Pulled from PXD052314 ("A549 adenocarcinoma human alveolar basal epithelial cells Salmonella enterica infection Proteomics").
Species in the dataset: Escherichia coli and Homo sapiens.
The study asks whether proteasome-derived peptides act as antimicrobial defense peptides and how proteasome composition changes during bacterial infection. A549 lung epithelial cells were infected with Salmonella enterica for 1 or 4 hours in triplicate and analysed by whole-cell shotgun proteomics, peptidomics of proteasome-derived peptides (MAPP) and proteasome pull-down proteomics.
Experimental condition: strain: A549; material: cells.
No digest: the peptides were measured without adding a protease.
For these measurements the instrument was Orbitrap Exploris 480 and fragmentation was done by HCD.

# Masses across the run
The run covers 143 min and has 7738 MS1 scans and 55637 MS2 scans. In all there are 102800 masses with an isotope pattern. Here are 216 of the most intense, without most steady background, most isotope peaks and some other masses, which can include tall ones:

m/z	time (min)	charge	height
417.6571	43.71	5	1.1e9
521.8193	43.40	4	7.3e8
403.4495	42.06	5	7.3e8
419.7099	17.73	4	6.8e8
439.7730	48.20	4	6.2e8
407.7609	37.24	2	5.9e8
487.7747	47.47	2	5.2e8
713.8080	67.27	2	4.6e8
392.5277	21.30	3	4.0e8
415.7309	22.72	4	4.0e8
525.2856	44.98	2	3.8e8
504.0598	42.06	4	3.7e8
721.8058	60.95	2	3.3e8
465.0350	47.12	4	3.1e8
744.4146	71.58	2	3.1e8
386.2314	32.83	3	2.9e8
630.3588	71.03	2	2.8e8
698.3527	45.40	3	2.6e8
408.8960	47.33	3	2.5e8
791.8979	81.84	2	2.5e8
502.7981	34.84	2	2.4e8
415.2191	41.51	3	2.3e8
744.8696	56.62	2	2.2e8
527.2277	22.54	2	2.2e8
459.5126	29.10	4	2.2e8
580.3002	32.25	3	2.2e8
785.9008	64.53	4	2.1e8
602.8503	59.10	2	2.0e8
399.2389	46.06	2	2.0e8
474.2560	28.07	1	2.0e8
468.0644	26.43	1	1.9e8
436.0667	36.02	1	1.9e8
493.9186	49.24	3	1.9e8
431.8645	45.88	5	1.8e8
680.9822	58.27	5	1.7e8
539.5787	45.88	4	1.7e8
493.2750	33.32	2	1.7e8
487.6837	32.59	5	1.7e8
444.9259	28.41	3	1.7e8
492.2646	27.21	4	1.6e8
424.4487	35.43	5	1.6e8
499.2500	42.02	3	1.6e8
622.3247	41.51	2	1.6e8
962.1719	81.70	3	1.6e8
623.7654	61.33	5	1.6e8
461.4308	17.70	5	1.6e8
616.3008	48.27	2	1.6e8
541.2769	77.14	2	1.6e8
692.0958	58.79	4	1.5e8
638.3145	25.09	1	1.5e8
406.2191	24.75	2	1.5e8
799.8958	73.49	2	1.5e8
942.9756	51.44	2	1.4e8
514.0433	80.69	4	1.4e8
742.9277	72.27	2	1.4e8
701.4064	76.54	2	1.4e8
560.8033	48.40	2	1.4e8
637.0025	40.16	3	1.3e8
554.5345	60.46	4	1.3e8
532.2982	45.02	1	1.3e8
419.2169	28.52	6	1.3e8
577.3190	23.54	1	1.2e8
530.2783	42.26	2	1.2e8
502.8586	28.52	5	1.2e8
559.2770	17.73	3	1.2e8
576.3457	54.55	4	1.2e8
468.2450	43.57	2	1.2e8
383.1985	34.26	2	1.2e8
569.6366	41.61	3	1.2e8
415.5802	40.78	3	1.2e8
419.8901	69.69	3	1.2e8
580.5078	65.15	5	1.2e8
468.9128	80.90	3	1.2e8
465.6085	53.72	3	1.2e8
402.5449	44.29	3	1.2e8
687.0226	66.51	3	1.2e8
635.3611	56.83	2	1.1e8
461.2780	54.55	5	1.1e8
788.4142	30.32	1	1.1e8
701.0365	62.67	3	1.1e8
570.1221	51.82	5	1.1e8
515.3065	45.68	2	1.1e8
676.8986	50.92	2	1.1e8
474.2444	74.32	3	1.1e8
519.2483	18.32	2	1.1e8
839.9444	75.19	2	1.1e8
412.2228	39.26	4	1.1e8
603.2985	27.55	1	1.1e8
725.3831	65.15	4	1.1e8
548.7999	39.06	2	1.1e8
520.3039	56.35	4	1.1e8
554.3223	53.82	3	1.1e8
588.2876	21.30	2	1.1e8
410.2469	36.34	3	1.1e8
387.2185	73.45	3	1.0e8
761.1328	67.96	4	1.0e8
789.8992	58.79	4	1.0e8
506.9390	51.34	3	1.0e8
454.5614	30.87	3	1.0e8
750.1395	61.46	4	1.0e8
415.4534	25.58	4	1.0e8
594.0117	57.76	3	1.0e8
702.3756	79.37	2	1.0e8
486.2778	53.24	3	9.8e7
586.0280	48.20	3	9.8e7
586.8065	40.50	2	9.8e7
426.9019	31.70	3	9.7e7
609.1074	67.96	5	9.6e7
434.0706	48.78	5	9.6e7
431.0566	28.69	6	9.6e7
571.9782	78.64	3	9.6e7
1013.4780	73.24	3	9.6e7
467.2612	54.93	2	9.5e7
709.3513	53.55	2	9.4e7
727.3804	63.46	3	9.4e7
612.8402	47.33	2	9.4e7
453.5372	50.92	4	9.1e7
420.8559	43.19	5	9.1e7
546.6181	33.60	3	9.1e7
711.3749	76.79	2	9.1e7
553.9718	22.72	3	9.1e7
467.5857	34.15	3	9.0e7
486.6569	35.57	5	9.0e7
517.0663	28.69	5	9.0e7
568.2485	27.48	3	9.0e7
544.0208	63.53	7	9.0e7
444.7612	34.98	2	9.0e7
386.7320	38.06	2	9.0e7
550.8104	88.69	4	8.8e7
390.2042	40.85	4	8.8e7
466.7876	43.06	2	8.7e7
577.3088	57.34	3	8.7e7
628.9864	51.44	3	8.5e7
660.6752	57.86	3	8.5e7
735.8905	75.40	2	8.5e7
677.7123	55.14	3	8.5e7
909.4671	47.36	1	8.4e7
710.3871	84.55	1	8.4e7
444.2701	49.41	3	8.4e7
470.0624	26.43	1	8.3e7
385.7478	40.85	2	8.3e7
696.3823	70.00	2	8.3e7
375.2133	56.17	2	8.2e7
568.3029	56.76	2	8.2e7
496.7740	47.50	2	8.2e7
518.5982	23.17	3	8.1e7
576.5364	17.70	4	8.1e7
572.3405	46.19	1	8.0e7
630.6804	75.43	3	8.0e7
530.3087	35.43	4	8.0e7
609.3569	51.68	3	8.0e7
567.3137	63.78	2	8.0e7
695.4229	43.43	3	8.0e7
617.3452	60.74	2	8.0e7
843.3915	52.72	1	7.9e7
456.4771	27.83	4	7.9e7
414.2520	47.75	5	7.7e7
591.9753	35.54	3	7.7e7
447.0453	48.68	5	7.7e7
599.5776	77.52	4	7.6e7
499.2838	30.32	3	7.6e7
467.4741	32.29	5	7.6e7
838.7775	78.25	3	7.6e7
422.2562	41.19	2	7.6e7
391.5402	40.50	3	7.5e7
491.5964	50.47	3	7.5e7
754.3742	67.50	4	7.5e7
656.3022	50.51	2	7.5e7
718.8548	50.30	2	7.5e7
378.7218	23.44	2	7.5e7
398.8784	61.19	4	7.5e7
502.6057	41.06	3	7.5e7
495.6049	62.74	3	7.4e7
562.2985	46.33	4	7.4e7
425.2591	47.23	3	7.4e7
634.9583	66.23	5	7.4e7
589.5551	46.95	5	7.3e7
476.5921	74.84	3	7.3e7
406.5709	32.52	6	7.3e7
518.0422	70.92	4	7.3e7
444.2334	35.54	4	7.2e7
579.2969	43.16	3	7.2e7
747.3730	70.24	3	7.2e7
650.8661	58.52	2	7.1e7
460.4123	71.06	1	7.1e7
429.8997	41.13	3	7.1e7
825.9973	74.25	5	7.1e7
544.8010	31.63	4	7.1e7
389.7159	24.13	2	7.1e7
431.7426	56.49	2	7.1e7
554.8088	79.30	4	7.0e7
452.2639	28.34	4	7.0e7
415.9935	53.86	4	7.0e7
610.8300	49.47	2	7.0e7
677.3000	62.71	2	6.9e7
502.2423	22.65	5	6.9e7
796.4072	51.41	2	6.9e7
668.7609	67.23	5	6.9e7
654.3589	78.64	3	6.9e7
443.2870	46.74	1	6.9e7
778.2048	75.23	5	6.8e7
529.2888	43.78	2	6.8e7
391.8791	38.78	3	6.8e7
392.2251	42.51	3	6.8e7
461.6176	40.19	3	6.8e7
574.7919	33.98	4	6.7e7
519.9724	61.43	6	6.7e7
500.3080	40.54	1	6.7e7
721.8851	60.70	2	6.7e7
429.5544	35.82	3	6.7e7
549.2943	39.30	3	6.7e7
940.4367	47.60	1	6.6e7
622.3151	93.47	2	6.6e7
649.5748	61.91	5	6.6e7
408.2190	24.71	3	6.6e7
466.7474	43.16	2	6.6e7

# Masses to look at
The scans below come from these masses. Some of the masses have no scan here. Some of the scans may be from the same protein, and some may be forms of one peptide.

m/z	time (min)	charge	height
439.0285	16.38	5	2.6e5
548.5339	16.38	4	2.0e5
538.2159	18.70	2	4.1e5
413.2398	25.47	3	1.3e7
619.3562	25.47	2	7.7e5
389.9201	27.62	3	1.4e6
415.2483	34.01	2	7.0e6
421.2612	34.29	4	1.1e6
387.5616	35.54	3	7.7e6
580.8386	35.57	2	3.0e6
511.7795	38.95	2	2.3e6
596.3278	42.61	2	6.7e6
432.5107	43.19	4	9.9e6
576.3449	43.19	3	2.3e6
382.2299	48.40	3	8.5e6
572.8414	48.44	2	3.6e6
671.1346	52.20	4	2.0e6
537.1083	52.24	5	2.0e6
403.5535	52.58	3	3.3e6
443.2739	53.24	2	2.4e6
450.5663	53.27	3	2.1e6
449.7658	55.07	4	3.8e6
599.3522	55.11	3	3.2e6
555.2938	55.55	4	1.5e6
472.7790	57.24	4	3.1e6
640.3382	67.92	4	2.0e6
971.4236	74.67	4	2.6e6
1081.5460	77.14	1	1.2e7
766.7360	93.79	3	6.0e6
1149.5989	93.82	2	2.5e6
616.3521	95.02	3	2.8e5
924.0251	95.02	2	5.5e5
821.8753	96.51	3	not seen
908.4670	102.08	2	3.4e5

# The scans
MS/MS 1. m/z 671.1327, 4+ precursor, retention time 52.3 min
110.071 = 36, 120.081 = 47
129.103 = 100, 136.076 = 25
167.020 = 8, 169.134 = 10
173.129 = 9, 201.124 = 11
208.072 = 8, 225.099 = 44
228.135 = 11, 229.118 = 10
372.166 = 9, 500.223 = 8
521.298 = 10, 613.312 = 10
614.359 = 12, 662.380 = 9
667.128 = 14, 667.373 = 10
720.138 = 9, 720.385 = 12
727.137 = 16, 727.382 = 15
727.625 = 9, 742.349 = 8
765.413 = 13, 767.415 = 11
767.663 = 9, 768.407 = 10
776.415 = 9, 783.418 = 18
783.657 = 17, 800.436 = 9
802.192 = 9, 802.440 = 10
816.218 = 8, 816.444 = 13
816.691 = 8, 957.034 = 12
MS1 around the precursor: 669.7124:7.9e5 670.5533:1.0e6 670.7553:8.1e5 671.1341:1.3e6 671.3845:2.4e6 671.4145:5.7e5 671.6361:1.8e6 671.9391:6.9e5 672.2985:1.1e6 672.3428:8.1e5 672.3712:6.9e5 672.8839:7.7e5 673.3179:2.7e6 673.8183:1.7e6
Assignments: b2 +SH = 225.099, b3 +F = 372.166, b4 +Q = 500.223, b5 +I = 613.312, b6 +E = 742.349, y2-H2O = 228.135, y2-NH3 = 229.118, immonium H = 110.071, immonium F = 120.081, immonium Y = 136.076
Possible identities:
1. SHFQIEKLLNKPGLKYKPVTNQV (prob. 0.60)

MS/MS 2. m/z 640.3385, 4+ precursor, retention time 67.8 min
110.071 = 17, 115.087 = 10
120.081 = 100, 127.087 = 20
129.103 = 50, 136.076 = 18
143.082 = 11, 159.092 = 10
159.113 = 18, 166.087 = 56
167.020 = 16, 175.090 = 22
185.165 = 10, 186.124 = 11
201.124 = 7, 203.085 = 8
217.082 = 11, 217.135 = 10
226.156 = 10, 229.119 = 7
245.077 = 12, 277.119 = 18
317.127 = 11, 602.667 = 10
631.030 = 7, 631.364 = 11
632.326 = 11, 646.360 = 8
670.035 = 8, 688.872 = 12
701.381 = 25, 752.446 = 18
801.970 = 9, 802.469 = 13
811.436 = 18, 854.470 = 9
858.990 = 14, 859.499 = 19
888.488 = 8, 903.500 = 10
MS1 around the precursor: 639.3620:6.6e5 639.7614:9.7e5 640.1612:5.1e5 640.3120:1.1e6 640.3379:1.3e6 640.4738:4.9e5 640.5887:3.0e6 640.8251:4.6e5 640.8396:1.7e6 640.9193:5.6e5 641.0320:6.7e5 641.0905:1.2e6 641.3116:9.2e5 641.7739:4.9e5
Assignments: y1 +F = 166.087, b2 +AA = 143.082, b8 = 811.436, b12 2+ = 632.326, b13 2+ +L = 688.872, y2-H2O = 277.119, a2 = 115.087, immonium H = 110.071, immonium F = 120.081
Possible identities:
1. AAEPKAKDPFAHLPKSTFVLDEF (prob. 0.90)

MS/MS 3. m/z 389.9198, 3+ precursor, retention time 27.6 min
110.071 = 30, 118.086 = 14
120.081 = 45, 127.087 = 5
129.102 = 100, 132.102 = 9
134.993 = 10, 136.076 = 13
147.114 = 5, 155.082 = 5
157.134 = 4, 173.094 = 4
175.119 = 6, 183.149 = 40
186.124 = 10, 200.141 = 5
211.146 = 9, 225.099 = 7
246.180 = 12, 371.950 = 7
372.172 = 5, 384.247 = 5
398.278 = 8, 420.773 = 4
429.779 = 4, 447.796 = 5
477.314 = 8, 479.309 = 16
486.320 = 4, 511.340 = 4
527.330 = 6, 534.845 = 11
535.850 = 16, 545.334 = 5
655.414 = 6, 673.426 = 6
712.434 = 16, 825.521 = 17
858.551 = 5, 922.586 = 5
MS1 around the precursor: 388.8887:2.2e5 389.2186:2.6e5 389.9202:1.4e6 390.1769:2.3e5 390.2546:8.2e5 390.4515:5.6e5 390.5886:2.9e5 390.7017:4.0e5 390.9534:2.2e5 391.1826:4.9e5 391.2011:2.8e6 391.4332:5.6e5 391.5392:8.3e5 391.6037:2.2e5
Assignments: y1 +V = 118.086, y2 +K = 246.180, y5 +EAV = 545.334, y6 +K = 673.426, y9 2+ +GKV = 479.309, y10 2+ +L = 535.850, b2 +PL = 211.146, b9 = 922.586, y4-H2O = 398.278, y6-H2O = 655.414, y10-NH3 2+ = 527.330, b5-H2O = 477.314, a2 = 183.149, p-NH3 3+ = 384.247
Possible identities:
1. PLGKVKEAVKV (prob. 0.99)

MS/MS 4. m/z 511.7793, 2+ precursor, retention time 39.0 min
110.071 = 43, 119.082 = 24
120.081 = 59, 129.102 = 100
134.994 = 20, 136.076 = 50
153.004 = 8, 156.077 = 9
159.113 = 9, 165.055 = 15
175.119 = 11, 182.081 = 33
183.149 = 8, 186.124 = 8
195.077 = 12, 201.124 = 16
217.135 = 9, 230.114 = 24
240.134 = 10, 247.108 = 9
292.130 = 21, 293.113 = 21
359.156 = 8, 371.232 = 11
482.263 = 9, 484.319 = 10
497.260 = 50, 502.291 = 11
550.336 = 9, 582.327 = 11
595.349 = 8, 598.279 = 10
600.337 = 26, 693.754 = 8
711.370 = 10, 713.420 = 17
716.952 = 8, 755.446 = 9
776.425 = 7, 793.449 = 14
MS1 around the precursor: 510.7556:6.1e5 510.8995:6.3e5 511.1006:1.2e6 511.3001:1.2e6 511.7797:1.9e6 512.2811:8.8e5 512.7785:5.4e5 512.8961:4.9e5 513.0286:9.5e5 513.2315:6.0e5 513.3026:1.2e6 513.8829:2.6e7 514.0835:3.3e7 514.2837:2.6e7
Assignments: y1 +Y = 182.081, y6 = 793.449, b2 +TQ = 230.114, b3 +E = 359.156, b5 +KL = 600.337, b6 +I = 713.420, y2-H2O = 292.130, y2-NH3 = 293.113, y6-NH3 = 776.425, b5-H2O = 582.327, internal EKL = 371.232, immonium Y = 136.076
Possible identities:
1. TQEKLIQY (prob. 0.99)

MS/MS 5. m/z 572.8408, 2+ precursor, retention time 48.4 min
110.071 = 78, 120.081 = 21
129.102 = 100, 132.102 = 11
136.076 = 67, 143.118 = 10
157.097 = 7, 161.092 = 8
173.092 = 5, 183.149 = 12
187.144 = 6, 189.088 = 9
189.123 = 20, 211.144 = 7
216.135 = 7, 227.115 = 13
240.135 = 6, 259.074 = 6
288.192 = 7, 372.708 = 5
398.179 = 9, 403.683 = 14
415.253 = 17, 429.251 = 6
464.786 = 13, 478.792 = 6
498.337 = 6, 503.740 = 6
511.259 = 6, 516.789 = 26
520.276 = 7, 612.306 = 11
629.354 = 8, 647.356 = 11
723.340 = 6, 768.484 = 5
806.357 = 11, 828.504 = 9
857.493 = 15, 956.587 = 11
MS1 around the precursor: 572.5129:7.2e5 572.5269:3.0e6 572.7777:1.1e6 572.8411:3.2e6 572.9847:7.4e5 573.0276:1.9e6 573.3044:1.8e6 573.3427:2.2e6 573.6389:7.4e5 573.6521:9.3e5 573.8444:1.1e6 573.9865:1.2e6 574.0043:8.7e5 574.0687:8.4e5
Assignments: y1 +L = 132.102, y2 +G = 189.123, y3 +V = 288.192, y8 = 828.504, b2 +ST = 189.088, b6 = 647.356, b7 2+ +P = 372.708, b8 +I = 857.493, b8 2+ = 429.251, a2 = 161.092
Possible identities:
1. STKAKMPIVGL (prob. 0.99)

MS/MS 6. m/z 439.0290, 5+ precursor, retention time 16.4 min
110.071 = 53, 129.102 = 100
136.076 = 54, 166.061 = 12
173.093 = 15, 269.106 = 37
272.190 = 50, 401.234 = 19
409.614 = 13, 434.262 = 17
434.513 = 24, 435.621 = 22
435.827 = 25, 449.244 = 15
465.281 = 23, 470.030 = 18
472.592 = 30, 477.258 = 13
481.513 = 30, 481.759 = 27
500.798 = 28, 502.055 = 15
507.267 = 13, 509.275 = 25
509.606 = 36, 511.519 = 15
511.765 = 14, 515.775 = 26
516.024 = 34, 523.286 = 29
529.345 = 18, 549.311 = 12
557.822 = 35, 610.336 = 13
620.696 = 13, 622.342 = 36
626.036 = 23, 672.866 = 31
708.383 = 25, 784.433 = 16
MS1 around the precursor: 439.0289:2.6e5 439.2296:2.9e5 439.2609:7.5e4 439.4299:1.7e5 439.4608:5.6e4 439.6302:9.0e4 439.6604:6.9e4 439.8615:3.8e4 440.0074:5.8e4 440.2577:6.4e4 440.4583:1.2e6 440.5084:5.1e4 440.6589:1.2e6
Assignments: y4 2+ = 272.190, y6 2+ +EE = 401.234, y7 2+ +K = 465.281, y8 2+ +A = 500.798, y9 2+ +N = 557.822, y10 2+ +E = 622.342, y11 2+ +T = 672.866, y12 2+ +A = 708.383, y12 3+ = 472.592, b2 +MH = 269.106, y6-NH3 = 784.433, y9-NH3 2+ = 549.311, p-NH3 5+ = 435.621, immonium H = 110.071
Possible identities:
1. MHHNKQATENAKEEVRRI (prob. 0.99)

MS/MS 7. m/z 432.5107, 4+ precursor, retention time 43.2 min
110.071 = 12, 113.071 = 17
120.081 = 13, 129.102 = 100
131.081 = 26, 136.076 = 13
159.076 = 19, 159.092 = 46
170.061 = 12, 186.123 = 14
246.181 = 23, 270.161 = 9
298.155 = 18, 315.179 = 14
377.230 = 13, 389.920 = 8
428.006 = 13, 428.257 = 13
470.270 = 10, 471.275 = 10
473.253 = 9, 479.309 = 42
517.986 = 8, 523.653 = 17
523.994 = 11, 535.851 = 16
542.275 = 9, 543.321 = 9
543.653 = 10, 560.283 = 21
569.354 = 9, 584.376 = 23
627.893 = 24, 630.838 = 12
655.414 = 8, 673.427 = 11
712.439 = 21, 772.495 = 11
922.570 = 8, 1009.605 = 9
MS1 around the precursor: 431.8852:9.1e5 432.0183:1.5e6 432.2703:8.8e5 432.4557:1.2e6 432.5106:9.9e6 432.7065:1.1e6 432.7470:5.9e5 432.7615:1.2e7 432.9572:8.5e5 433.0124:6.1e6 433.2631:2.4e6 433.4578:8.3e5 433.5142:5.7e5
Against scan 3, the neutral mass is about 559.28 Da heavier. Recurring here: scan 3's y2, y6, y9 2+ and y10 2+.
Assignments: y2 +KV = 246.181, y6 = 673.427, y7 +V = 772.495, y9 2+ +GK = 479.309, y10 2+ +L = 535.851, y11 2+ +P = 584.376, y11 3+ = 389.920, y12 2+ +S = 627.893, y14 3+ +WK = 523.653, b2 +GT = 159.076, b4 +WK = 473.253, b5 +S = 560.283, y6-H2O = 655.414, b5-H2O = 542.275, a2 = 131.081, p-H2O 4+ = 428.006, p-NH3 4+ = 428.257, internal GK = 186.123, internal WK = 315.179, immonium W = 159.092
Possible identities:
1. GTWKSPLGKVKEAVKV (prob. 0.99)

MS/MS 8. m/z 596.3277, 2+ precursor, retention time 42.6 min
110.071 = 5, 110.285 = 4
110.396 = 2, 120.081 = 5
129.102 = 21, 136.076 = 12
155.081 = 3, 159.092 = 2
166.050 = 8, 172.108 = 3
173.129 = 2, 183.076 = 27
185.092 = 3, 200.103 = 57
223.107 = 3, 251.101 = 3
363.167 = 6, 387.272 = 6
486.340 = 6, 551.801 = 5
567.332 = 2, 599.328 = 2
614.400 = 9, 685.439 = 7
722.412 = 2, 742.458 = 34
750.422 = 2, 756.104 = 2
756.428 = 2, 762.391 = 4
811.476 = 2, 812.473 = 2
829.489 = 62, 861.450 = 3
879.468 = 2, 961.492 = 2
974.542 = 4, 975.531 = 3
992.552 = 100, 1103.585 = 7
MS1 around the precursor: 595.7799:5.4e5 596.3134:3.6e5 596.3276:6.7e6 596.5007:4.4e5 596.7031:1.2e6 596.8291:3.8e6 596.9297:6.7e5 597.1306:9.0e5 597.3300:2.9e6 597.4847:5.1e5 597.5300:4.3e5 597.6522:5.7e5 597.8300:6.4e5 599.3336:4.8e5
Assignments: y3 +RVL = 387.272, y4 +V = 486.340, y5 +Q = 614.400, y6 +A = 685.439, y7 +G = 742.458, y8 +S = 829.489, y9 +Y = 992.552, b2 +AQ = 200.103, b3 +Y = 363.167, b9 = 961.492, y8-H2O = 811.476, y9-H2O = 974.542, y9-NH3 = 975.531, y10-NH3 = 1103.585, y10-H2O 2+ = 551.801, b2-NH3 = 183.076, a2 = 172.108, internal YS-CO = 223.107, internal YS = 251.101, immonium Y = 136.076
Possible identities:
1. AQYSGAQVRVL (prob. 0.99)

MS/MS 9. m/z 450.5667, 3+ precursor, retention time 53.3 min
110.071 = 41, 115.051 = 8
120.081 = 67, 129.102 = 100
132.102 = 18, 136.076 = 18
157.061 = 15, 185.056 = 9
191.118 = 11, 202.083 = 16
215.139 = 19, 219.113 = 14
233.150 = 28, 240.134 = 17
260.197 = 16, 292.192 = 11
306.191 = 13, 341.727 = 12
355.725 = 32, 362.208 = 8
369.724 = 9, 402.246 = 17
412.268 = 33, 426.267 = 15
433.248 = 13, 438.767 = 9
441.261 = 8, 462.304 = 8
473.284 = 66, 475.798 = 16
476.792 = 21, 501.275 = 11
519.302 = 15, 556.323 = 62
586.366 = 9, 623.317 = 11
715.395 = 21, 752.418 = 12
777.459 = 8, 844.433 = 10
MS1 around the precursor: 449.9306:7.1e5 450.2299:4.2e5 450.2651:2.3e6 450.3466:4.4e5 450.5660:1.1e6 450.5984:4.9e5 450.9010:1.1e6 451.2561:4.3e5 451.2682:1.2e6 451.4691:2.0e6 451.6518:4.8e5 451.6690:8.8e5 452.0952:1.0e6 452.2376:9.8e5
Assignments: y1 +L = 132.102, y2 +K = 260.197, y6 = 777.459, y8 2+ +SH = 501.275, b2 +SN = 202.083, y10-NH3 2+ = 623.317, b2-NH3 = 185.056, immonium H = 110.071, immonium F = 120.081
Possible identities:
1. SNFSHFQIEKL (prob. 0.95)

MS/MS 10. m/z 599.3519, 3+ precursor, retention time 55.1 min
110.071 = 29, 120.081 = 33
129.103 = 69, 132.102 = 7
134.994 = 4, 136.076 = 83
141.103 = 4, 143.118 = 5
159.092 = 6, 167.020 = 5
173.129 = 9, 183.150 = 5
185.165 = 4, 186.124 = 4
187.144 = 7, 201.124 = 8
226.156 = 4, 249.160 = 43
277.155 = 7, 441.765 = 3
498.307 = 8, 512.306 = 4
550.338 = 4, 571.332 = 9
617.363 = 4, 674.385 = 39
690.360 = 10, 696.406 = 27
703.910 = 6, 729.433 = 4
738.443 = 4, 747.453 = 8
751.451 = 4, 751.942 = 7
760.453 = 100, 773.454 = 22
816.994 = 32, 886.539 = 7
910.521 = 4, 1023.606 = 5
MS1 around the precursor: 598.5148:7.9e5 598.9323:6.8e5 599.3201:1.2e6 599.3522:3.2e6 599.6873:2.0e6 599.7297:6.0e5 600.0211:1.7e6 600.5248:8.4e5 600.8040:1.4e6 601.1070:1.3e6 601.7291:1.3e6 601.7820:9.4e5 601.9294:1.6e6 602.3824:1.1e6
Assignments: y1 +L = 132.102, y5 = 617.363, y6 +G = 674.385, y7 +V = 773.454, y8 +L = 886.539, y12 2+ = 696.406, y13 2+ +K = 760.453, y14 2+ +L = 816.994, b2 +YL = 277.155, b7 = 910.521, b8 +L = 1023.606, b8 2+ = 512.306, y13-H2O 2+ = 751.451, y13-NH3 2+ = 751.942, a2 = 249.160, internal VT-CO = 173.129, internal VT = 201.124, immonium F = 120.081, immonium Y = 136.076
Possible identities:
1. YLKTRTFLVGERVTL (prob. 0.99)

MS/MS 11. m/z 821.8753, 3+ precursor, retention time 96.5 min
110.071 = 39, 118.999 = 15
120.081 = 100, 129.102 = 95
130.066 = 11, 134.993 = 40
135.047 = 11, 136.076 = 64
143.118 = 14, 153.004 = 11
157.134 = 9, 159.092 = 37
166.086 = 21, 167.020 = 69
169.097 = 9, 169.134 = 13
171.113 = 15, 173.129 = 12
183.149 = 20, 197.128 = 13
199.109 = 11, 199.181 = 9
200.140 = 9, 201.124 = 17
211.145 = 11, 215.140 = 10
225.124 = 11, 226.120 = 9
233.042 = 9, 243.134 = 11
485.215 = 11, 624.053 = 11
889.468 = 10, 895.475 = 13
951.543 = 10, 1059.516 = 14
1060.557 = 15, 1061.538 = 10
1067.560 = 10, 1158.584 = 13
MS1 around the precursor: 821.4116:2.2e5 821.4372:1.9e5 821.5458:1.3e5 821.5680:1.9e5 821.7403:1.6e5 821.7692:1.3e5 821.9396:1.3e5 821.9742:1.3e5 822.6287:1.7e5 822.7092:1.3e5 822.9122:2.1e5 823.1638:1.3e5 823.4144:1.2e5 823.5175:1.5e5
Assignments: none made
Possible identities: no peptide assigned

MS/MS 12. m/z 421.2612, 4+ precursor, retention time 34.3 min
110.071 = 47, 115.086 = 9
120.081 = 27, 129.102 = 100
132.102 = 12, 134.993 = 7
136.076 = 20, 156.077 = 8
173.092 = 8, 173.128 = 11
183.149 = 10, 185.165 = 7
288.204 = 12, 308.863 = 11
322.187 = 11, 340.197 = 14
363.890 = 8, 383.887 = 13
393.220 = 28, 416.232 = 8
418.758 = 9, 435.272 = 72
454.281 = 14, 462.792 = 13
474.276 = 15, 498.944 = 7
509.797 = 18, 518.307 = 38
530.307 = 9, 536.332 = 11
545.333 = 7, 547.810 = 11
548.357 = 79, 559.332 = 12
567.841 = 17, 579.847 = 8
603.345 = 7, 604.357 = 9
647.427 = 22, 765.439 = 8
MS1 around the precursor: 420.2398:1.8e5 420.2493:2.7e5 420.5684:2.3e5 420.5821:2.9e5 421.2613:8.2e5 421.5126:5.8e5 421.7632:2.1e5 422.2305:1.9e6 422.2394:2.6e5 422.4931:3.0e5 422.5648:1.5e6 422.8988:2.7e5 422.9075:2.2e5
Assignments: y2 +RF = 322.187, y3 +I = 435.272, y4 +L = 548.357, y5 +V = 647.427, b5 = 536.332, b8 2+ +KTA = 418.758, b9 2+ +A = 454.281, b10 2+ +Q = 518.307, b11 2+ +V = 567.841, b11-NH3 2+ = 559.332, a2 = 115.086, internal TA = 173.092, immonium H = 110.071, immonium F = 120.081
Possible identities:
1. AAKHKKTAAQVLIRF (prob. 0.99)

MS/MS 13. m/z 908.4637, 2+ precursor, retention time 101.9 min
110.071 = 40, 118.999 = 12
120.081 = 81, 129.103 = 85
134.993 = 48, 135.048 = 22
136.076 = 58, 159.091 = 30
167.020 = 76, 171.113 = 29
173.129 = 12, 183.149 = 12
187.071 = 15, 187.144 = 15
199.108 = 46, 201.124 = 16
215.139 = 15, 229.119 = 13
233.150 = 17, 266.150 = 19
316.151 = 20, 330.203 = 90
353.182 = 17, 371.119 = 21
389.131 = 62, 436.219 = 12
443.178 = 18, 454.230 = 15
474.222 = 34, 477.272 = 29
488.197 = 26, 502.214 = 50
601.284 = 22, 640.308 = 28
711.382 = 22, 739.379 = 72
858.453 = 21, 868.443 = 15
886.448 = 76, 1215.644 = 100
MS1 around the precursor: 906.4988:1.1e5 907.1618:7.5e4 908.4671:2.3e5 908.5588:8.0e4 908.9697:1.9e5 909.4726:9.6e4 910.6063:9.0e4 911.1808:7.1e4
Assignments: y2 +TL = 233.150, y3 +P = 330.203, y4 +F = 477.272, y11 = 1215.644, b2 +AD = 187.071, b4 +SD = 389.131, b5 +I = 502.214, b6 +V = 601.284, y2-H2O = 215.139, b4-H2O = 371.119, a5 = 474.222, internal PPA = 266.150, internal SDI = 316.151, internal PPAS = 353.182, internal PPAST = 454.230, internal PPASTW = 640.308, immonium F = 120.081, immonium W = 159.091
Possible identities:
1. ADSDIVPPASTWVFPTL (prob. 0.90)

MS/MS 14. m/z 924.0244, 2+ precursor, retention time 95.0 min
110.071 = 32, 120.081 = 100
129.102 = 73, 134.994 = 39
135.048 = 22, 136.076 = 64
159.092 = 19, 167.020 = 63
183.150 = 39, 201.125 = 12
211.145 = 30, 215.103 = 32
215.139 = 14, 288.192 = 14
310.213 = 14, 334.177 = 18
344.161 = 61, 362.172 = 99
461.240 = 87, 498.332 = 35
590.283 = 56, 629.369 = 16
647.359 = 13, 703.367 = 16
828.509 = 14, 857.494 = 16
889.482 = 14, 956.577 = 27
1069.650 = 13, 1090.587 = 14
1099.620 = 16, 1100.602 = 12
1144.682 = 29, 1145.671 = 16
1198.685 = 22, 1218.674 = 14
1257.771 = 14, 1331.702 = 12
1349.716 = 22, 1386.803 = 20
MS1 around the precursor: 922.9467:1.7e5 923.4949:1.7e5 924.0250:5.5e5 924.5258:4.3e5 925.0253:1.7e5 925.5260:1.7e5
Relative to scan 5, the neutral mass is about 702.37 Da heavier. The peaks in common include scan 5's y3 and y8. Moved by the same mass: that scan's b6 to 1349.716 (b12 here).
Assignments: y3 +VGL = 288.192, y5 +PI = 498.332, y6 +M = 629.369, y8 +AK = 828.509, y11 +STK = 1144.682, y12 +L = 1257.771, y13 +E = 1386.803, b2 +[Acetyl]-AT = 215.103, b3 +F = 362.172, b4 +V = 461.240, b5 +E = 590.283, b6 +L = 703.367, b10 = 1090.587, b11 +K = 1218.674, b12 +M = 1349.716, b3-H2O = 344.161, b12-H2O = 1331.702, a3 = 334.177, internal PI-CO = 183.150, internal LS = 201.125, internal PI = 211.145, internal PIV = 310.213, immonium F = 120.081
Possible identities:
1. [Acetyl]-ATFVELSTKAKMPIVGL (prob. 0.99)

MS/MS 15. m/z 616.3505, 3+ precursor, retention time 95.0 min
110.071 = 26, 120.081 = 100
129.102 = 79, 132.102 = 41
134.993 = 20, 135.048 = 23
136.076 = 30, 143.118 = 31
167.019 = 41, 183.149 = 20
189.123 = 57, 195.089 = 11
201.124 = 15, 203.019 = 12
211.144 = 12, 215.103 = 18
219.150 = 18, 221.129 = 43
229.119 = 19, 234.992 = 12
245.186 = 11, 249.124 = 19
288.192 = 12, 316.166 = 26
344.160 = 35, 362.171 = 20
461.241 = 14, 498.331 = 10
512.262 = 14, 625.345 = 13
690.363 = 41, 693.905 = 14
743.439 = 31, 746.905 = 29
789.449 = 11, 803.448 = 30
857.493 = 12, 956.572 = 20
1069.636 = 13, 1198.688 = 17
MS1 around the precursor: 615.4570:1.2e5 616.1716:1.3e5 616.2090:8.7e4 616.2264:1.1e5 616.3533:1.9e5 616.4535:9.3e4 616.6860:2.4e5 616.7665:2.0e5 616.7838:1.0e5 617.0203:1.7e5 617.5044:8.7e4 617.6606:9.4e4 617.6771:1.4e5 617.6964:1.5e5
The same neutral mass as scan 14, in a different charge state and at about the same time. The peaks in common include scan 14's b2, b3, b4, y3 and y5.
Assignments: y1 +L = 132.102, y2 +G = 189.123, y3 +V = 288.192, y5 +PI = 498.331, y13 2+ = 693.905, y14 2+ +V = 743.439, b2 +[Acetyl]-AT = 215.103, b3 +F = 362.171, b4 +V = 461.241, b3-H2O = 344.160, immonium F = 120.081
Possible identities:
1. [Acetyl]-ATFVELSTKAKMPIVGL (prob. 0.90)

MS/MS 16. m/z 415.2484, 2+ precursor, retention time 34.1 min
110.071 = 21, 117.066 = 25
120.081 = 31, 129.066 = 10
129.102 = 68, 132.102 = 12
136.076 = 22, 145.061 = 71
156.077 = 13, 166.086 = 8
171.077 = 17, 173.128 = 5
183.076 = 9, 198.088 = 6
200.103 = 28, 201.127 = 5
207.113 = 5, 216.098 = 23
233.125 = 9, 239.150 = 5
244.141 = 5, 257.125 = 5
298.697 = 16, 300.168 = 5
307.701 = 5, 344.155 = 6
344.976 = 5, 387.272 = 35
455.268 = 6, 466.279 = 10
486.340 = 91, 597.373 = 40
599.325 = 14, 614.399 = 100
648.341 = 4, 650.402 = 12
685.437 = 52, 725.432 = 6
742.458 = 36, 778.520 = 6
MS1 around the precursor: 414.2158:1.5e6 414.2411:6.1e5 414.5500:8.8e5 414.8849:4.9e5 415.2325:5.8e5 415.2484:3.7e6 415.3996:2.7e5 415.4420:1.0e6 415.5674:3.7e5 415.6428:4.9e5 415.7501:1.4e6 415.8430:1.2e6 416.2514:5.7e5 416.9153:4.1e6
Compared with scan 8, this peptide measures about 362.16 Da lighter. Shared peaks include that scan's y3, y4, y5, y6 and y7. Shifted by that mass: that scan's b9 to 599.325 (b6 here).
Assignments: y1 +L = 132.102, y3 +RV = 387.272, y4 +V = 486.340, y5 +Q = 614.399, y5 2+ = 307.701, y6 +A = 685.437, y7 +G = 742.458, b2 +SG = 145.061, b3 +A = 216.098, b4 +Q = 344.155, b6 +VR = 599.325, b6 2+ = 300.168, y5-NH3 = 597.373, y7-NH3 = 725.432, b3-H2O = 198.088, a2 = 117.066, internal GA = 129.066, internal AQ = 200.103, internal GAQ = 257.125
Possible identities:
1. SGAQVRVL (prob. 0.99)

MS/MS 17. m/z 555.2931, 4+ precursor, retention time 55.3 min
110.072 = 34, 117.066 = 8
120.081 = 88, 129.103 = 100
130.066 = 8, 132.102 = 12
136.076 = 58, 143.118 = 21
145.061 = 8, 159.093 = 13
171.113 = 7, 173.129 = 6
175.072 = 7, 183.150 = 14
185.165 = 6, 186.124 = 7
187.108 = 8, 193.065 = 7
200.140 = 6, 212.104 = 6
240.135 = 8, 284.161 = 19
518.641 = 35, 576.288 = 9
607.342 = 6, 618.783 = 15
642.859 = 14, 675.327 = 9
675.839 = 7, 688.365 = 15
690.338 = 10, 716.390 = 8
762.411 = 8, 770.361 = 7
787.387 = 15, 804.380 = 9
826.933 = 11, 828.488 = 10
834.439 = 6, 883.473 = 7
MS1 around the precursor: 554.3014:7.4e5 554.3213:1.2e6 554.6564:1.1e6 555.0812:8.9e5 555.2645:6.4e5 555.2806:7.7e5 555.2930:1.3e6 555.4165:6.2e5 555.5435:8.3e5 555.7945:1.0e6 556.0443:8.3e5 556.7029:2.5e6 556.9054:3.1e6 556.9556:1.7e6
Assignments: y4 = 576.288, y5 +N = 690.338, y6 +P = 787.387, b10 2+ = 607.342, b11 2+ +A = 642.859, b12 2+ +F = 716.390, y6-NH3 = 770.361, b2-NH3 = 240.135, b2-H2O 2+ = 120.081, immonium W = 159.093
Possible identities:
1. KQVLEPSFRQAFPNTNRW (prob. 0.90)

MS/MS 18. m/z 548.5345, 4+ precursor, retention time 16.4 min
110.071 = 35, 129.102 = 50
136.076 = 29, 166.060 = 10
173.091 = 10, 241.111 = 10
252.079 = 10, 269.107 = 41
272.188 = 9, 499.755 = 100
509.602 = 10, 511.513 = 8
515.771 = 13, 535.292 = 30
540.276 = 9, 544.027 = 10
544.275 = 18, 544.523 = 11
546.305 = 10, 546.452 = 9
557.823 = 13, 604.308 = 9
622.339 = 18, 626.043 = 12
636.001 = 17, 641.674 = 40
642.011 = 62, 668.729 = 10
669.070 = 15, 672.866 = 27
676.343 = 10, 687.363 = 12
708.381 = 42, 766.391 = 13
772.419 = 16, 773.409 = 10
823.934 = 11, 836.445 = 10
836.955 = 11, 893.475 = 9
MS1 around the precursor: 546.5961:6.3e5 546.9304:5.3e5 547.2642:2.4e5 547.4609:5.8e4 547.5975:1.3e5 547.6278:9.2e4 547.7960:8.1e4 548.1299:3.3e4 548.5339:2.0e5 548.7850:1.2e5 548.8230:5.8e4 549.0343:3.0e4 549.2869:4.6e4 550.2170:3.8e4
Same neutral mass as scan 6, in a different charge state and at about the same time. Recurring here: scan 6's b2, y4 2+, y9 2+, y10 2+, y11 2+ and y12 2+.
Assignments: y4 2+ = 272.188, y9 2+ = 557.823, y10 2+ +E = 622.339, y11 2+ +T = 672.866, y12 2+ +A = 708.381, y13 2+ +Q = 772.419, y14 2+ +K = 836.445, y15 2+ +N = 893.475, y16 3+ +H = 641.674, y17 3+ +H = 687.363, y17 4+ = 515.771, b2 +MH = 269.107, a2 = 241.111, p-H2O 4+ = 544.027, p-NH3 4+ = 544.275, immonium H = 110.071, p-NH3 4+ isotope = 544.523, y16 3+ isotope = 642.011
Possible identities:
1. MHHNKQATENAKEEVRRI (prob. 0.99)

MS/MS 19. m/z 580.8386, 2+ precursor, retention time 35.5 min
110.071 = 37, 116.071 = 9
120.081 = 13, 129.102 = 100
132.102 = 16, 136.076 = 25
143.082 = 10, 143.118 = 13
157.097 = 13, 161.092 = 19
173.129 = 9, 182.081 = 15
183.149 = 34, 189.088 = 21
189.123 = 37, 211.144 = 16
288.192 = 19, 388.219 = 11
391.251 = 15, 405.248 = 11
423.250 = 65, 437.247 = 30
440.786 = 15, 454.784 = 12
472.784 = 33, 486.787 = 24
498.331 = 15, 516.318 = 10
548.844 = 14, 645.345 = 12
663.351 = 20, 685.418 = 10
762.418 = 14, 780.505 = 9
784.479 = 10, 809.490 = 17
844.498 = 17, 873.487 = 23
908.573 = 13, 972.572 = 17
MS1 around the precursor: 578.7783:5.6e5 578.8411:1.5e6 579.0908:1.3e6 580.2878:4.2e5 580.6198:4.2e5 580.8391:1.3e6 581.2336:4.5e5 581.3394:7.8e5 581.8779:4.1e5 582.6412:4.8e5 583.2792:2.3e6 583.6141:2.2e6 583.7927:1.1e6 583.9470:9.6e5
Against scan 5, the neutral mass is about 16.00 Da heavier. Shared peaks include that scan's b2, y1, y2 and y3. Shifted by that mass, divided by the ion's charge: that scan's b6 to 663.351, b8 to 873.487, b8 2+ to 437.247, y8 to 844.498.
Assignments: y1 +L = 132.102, y2 +G = 189.123, y3 +V = 288.192, y5 +PI = 498.331, y8 +AKM[Oxidation] = 844.498, b2 +ST = 189.088, b4 +KA = 388.219, b5 +K = 516.318, b6 +M[Oxidation] = 663.351, b8 +PI = 873.487, b8 2+ = 437.247, b9 2+ +V = 486.787, y8-CH4SO = 780.505, b6-H2O = 645.345, b8-CH4SO = 809.490, a2 = 161.092, p-CH4SO 2+ = 548.844
Possible identities:
1. STKAKM[Oxidation]PIVGL (prob. 0.99)

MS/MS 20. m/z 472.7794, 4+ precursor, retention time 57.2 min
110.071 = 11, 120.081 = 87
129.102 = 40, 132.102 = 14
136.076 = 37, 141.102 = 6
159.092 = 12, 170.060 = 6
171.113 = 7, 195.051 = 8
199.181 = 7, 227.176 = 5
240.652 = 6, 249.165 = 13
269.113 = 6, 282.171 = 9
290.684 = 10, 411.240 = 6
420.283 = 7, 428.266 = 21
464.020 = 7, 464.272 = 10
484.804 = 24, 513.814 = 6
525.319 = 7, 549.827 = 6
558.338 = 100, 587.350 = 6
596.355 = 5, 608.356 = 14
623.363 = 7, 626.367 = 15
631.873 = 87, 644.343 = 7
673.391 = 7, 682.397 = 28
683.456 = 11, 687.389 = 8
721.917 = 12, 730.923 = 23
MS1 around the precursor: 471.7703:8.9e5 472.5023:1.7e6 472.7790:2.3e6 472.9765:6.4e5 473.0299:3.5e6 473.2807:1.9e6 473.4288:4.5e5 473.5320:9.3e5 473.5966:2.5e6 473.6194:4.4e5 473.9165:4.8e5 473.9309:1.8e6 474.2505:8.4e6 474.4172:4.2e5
Assignments: y6 = 683.456, y7 2+ +R = 420.283, y8 2+ +E = 484.804, y9 2+ +F = 558.338, y10 2+ +F = 631.873, y11 2+ +T = 682.397, y12 2+ +P = 730.923, b3 +KLW = 428.266, b4 +P = 525.319, b5 +T = 626.367, y9-NH3 2+ = 549.827, y10-NH3 2+ = 623.363, y11-H2O 2+ = 673.391, y12-H2O 2+ = 721.917, b3-NH3 = 411.240, b5-H2O = 608.356, immonium F = 120.081, immonium W = 159.092
Possible identities:
1. KLWPTFFERPLVRKA (prob. 0.99)

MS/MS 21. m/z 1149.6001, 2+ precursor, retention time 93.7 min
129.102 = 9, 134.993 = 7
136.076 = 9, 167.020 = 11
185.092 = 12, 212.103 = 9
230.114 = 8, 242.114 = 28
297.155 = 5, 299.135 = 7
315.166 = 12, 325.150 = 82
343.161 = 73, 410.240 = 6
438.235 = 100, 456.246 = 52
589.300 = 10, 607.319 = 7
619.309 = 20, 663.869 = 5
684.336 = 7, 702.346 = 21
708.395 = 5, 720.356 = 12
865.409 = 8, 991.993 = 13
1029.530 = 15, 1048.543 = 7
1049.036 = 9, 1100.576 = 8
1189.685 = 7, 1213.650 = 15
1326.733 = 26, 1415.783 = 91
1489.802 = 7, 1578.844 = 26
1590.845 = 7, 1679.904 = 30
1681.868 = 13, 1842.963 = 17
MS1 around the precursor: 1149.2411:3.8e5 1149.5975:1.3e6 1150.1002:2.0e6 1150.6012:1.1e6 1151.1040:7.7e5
Assignments: y10 = 1189.685, y12 +PE = 1415.783, y12 2+ = 708.395, y13 +Y = 1578.844, y14 +T = 1679.904, y15 +Y = 1842.963, b2 +[Acetyl]-AA = 185.092, b3 +G = 242.114, b4 +T = 343.161, b5 +L = 456.246, b6 +Y = 619.309, b7 +T = 720.356, b17 2+ = 991.993, b18 2+ +L = 1048.543, y18-NH3 2+ = 1049.036, b4-H2O = 325.150, b5-H2O = 438.235, b7-H2O = 702.346, b8-H2O = 865.409, a4 = 315.166, internal AGT-H2O = 212.103, internal AGT = 230.114, immonium Y = 136.076
Possible identities:
1. [Acetyl]-AAGTLYTYPENWRAFKALIA (prob. 0.99)

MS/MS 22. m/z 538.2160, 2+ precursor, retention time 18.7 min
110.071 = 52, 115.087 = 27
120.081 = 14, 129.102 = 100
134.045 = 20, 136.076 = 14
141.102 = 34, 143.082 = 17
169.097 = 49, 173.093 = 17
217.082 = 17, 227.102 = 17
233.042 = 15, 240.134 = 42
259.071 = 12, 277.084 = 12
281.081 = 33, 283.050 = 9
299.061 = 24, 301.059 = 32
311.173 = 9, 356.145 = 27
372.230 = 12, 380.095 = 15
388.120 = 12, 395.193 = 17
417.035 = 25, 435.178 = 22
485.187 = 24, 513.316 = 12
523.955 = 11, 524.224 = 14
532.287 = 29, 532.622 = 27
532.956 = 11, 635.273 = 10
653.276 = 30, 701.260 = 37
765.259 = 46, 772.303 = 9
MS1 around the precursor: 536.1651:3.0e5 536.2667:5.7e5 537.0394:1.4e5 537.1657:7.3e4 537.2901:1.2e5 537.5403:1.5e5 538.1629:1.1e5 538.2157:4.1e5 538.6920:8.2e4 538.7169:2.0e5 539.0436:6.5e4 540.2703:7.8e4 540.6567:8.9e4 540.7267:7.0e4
Assignments: y1 +D = 134.045, y2 +M[Oxidation] = 281.081, y6 = 765.259, b2 +AA = 143.082, b3 +P = 240.134, b4 +A = 311.173, y2-CH4SO = 217.082, y6-CH4SO = 701.260, y7-CH4SO = 772.303, a2 = 115.087, internal PEE = 356.145, internal PAPE = 395.193, internal PEEE = 485.187, internal PAPEEE = 653.276
Possible identities:
1. AAPAPEEEM[Oxidation]D (prob. 0.99)

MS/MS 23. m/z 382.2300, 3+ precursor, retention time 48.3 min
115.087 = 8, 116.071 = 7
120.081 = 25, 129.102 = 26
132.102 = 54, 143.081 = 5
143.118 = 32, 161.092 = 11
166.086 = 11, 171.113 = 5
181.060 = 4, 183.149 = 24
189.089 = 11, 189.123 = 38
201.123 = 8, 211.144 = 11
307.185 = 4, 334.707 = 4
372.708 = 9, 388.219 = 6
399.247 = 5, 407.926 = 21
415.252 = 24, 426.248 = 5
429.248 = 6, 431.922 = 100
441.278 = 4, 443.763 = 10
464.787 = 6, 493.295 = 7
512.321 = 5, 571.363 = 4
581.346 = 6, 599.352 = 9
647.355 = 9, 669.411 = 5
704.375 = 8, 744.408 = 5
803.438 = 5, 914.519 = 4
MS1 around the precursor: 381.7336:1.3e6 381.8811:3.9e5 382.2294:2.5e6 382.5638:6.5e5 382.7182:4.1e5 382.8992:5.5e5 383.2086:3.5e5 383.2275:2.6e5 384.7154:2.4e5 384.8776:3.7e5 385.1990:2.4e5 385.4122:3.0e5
Same neutral mass as scan 5, at another charge and at about the same time. Shared peaks include scan 5's b2, b6, b7 2+, b8 2+, y1 and y2.
Assignments: y1 +L = 132.102, y2 +G = 189.123, b2 +ST = 189.089, b4 +KA = 388.219, b6 +KM = 647.355, b7 +P = 744.408, b7 2+ = 372.708, b8 2+ +I = 429.248, y2-H2O = 171.113, a2 = 161.092
Possible identities:
1. STKAKMPIVGL (prob. 0.99)

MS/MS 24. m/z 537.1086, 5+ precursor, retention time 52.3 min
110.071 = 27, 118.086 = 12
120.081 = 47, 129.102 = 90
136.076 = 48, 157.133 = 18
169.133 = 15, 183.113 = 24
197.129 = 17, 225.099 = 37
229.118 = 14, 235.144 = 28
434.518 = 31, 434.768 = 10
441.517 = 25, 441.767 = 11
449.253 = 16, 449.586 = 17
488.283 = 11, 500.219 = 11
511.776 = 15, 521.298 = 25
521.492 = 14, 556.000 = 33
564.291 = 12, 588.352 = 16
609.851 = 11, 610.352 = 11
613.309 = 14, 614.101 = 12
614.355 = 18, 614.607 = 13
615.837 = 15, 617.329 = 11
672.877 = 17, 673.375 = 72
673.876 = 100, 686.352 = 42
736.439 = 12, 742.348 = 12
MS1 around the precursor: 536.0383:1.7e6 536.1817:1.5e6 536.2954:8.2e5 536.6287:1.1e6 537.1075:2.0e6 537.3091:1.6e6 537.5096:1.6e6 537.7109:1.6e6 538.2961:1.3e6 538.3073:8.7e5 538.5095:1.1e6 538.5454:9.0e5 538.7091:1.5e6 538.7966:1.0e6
Assignments: y1 +V = 118.086, y13 2+ = 736.439, b2 +SH = 225.099, b4 +FQ = 500.219, b5 +I = 613.309, b6 +E = 742.348, y2-NH3 = 229.118, immonium H = 110.071, immonium F = 120.081, immonium Y = 136.076
Possible identities:
1. SHFQIEKLLNKPGLKYKPVTNQV (prob. 0.90)

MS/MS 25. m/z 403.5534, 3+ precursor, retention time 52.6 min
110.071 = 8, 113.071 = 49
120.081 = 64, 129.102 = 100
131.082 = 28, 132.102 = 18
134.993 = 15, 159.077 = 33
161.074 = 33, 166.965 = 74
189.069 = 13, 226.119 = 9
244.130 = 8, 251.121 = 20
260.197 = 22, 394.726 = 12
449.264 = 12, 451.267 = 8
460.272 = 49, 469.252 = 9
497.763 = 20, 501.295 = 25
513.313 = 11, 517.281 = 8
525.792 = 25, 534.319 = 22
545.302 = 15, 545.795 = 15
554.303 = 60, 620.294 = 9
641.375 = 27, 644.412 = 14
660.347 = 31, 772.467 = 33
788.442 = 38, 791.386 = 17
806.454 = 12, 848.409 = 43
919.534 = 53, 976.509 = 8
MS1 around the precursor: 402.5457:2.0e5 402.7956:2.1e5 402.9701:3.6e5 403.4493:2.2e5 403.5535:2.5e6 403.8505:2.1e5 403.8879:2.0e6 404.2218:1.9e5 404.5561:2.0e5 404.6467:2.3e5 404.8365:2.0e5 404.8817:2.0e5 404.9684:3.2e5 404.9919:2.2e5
Assignments: y1 +L = 132.102, y2 +K = 260.197, y5 +RLD = 644.412, y6 +Q = 772.467, y7 +F = 919.534, y7 2+ = 460.272, y8 2+ +M = 525.792, y9 2+ +G = 554.303, b2 +TG = 159.077, y7-H2O 2+ = 451.267, y8-NH3 2+ = 517.281, y9-H2O 2+ = 545.302, y9-NH3 2+ = 545.795, a2 = 131.082, internal GM-CO = 161.074, internal GM = 189.069, internal DK = 244.130, internal RLDK = 513.313, immonium F = 120.081
Possible identities:
1. TGMFQRLDKL (prob. 0.99)

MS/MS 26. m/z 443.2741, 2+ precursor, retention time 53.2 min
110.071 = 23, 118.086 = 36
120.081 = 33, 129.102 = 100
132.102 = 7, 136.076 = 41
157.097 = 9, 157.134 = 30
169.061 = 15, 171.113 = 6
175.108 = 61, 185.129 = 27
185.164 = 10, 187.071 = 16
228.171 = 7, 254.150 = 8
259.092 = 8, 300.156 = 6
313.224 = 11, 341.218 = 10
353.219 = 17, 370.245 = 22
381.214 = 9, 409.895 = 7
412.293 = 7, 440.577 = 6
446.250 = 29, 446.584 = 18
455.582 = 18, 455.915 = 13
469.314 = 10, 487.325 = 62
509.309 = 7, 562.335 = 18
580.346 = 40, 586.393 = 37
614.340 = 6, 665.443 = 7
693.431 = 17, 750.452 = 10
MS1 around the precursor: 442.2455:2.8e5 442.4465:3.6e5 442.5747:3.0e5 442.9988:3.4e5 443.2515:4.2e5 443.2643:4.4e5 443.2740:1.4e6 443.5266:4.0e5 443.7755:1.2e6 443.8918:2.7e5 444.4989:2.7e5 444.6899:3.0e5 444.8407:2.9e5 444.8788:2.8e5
Assignments: y1 +V = 118.086, y2 +G = 175.108, y5 +KAL = 487.325, y6 +V = 586.393, b2 +EG = 187.071, b3 +L = 300.156, y2-H2O = 157.097, y4-H2O = 341.218, b2-H2O = 169.061, b4-H2O = 381.214, b5-H2O = 509.309, b6-H2O = 580.346, b7-H2O = 693.431, b8-H2O = 750.452, internal AL-CO = 157.134, internal GL = 171.113, internal AL = 185.129, internal VK = 228.171, internal KAL = 313.224, internal KALG = 370.245, internal LVKA = 412.293
Possible identities:
1. EGLVKALGV (prob. 0.99)

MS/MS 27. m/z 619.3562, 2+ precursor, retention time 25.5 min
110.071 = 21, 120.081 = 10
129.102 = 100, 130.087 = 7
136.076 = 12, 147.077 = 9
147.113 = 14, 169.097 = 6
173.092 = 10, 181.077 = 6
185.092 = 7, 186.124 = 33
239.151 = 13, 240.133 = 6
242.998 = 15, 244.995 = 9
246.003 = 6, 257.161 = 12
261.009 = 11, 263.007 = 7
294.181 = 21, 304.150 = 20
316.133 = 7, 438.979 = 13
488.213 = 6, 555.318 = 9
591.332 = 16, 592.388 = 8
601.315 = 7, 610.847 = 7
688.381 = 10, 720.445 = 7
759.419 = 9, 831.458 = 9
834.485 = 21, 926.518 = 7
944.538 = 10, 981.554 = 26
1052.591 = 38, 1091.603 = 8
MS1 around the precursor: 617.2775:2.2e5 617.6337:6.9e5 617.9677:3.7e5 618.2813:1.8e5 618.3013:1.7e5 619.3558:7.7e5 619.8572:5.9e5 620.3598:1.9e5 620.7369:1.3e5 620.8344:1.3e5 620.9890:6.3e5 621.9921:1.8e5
Assignments: y1 +K = 147.113, y2 +F = 294.181, y5 +GKI = 592.388, y6 +Q = 720.445, y7 +N = 834.485, y8 +F = 981.554, y9 +A = 1052.591, b2 +GK = 186.124, b3 +A = 257.161, b8 = 831.458, b9 +I = 944.538, b10 +F = 1091.603, y1-H2O = 129.102, y1-NH3 = 130.087, b2-NH3 = 169.097, b3-H2O = 239.151, b3-NH3 = 240.133, b9-H2O = 926.518, p-NH3 2+ = 610.847, immonium F = 120.081
Possible identities:
1. GKAFNQGKIFK (prob. 0.99)

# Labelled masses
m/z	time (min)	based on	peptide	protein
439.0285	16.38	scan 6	MHHNKQATENAKEEVRRI	EEF1G
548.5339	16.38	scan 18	MHHNKQATENAKEEVRRI	EEF1G
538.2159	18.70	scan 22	AAPAPEEEM[Oxidation]D	EEF1G
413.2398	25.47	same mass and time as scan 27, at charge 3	GKAFNQGKIFK	EEF1G
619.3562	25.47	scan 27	GKAFNQGKIFK	EEF1G
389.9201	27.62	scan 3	PLGKVKEAVKV	AKR1B10
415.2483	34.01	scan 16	SGAQVRVL	EEF1G
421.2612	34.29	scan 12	AAKHKKTAAQVLIRF	AKR1B10
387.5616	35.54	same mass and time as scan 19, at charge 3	STKAKM[Oxidation]PIVGL	AKR1B10 (or a close relative)
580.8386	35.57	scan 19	STKAKM[Oxidation]PIVGL	AKR1B10 (or a close relative)
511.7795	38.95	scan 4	TQEKLIQY	AKR1B10 (or a close relative)
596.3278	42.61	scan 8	AQYSGAQVRVL	EEF1G
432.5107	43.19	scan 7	GTWKSPLGKVKEAVKV	AKR1B10
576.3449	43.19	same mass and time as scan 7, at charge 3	GTWKSPLGKVKEAVKV	AKR1B10
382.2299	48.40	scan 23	STKAKMPIVGL	AKR1B10 (or a close relative)
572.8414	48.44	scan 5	STKAKMPIVGL	AKR1B10 (or a close relative)
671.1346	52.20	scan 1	SHFQIEKLLNKPGLKYKPVTNQV (uncertain)	AKR1B10, if the peptide is right
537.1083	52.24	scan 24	SHFQIEKLLNKPGLKYKPVTNQV	AKR1B10
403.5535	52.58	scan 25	TGMFQRLDKL	EEF1G
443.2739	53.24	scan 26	EGLVKALGV	AKR1B10 (or a close relative)
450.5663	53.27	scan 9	SNFSHFQIEKL	AKR1B10
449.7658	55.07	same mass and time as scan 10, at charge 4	YLKTRTFLVGERVTL	EEF1G
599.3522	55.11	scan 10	YLKTRTFLVGERVTL	EEF1G
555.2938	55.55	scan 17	KQVLEPSFRQAFPNTNRW	EEF1G
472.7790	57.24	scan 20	KLWPTFFERPLVRKA	AKR1B10
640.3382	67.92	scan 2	AAEPKAKDPFAHLPKSTFVLDEF	EEF1G
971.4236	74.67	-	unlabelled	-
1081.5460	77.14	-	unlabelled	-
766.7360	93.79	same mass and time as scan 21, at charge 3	[Acetyl]-AAGTLYTYPENWRAFKALIA	EEF1G
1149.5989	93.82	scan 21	[Acetyl]-AAGTLYTYPENWRAFKALIA	EEF1G
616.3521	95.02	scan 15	[Acetyl]-ATFVELSTKAKMPIVGL	AKR1B10 (or a close relative)
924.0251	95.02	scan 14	[Acetyl]-ATFVELSTKAKMPIVGL	AKR1B10 (or a close relative)
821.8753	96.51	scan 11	unlabelled	-
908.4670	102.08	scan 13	ADSDIVPPASTWVFPTL	EEF1G

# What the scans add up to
- Scans 2, 6, 8, 10, 13, 16, 17, 18, 21, 22, 25 and 27: 11 peptides of Elongation factor 1-gamma (EEF1G, P26641). These scans cover residues 2-32, 102-118, 121-138, 145-159, 173-190, 255-264, 271-293, 343-352 and 427-437 of its 437 residues.
- Scans 3, 4, 5, 7, 9, 12, 14, 15, 19, 20, 23, 24 and 26: 10 peptides of Aldo-keto reductase family 1 member B10 (AKR1B10, O60218). These scans cover residues 2-34, 78-92, 151-185, 192-199 and 238-252 of its 316 residues. 4 of the peptides could also come from a close relative. Scan 1 may belong here too.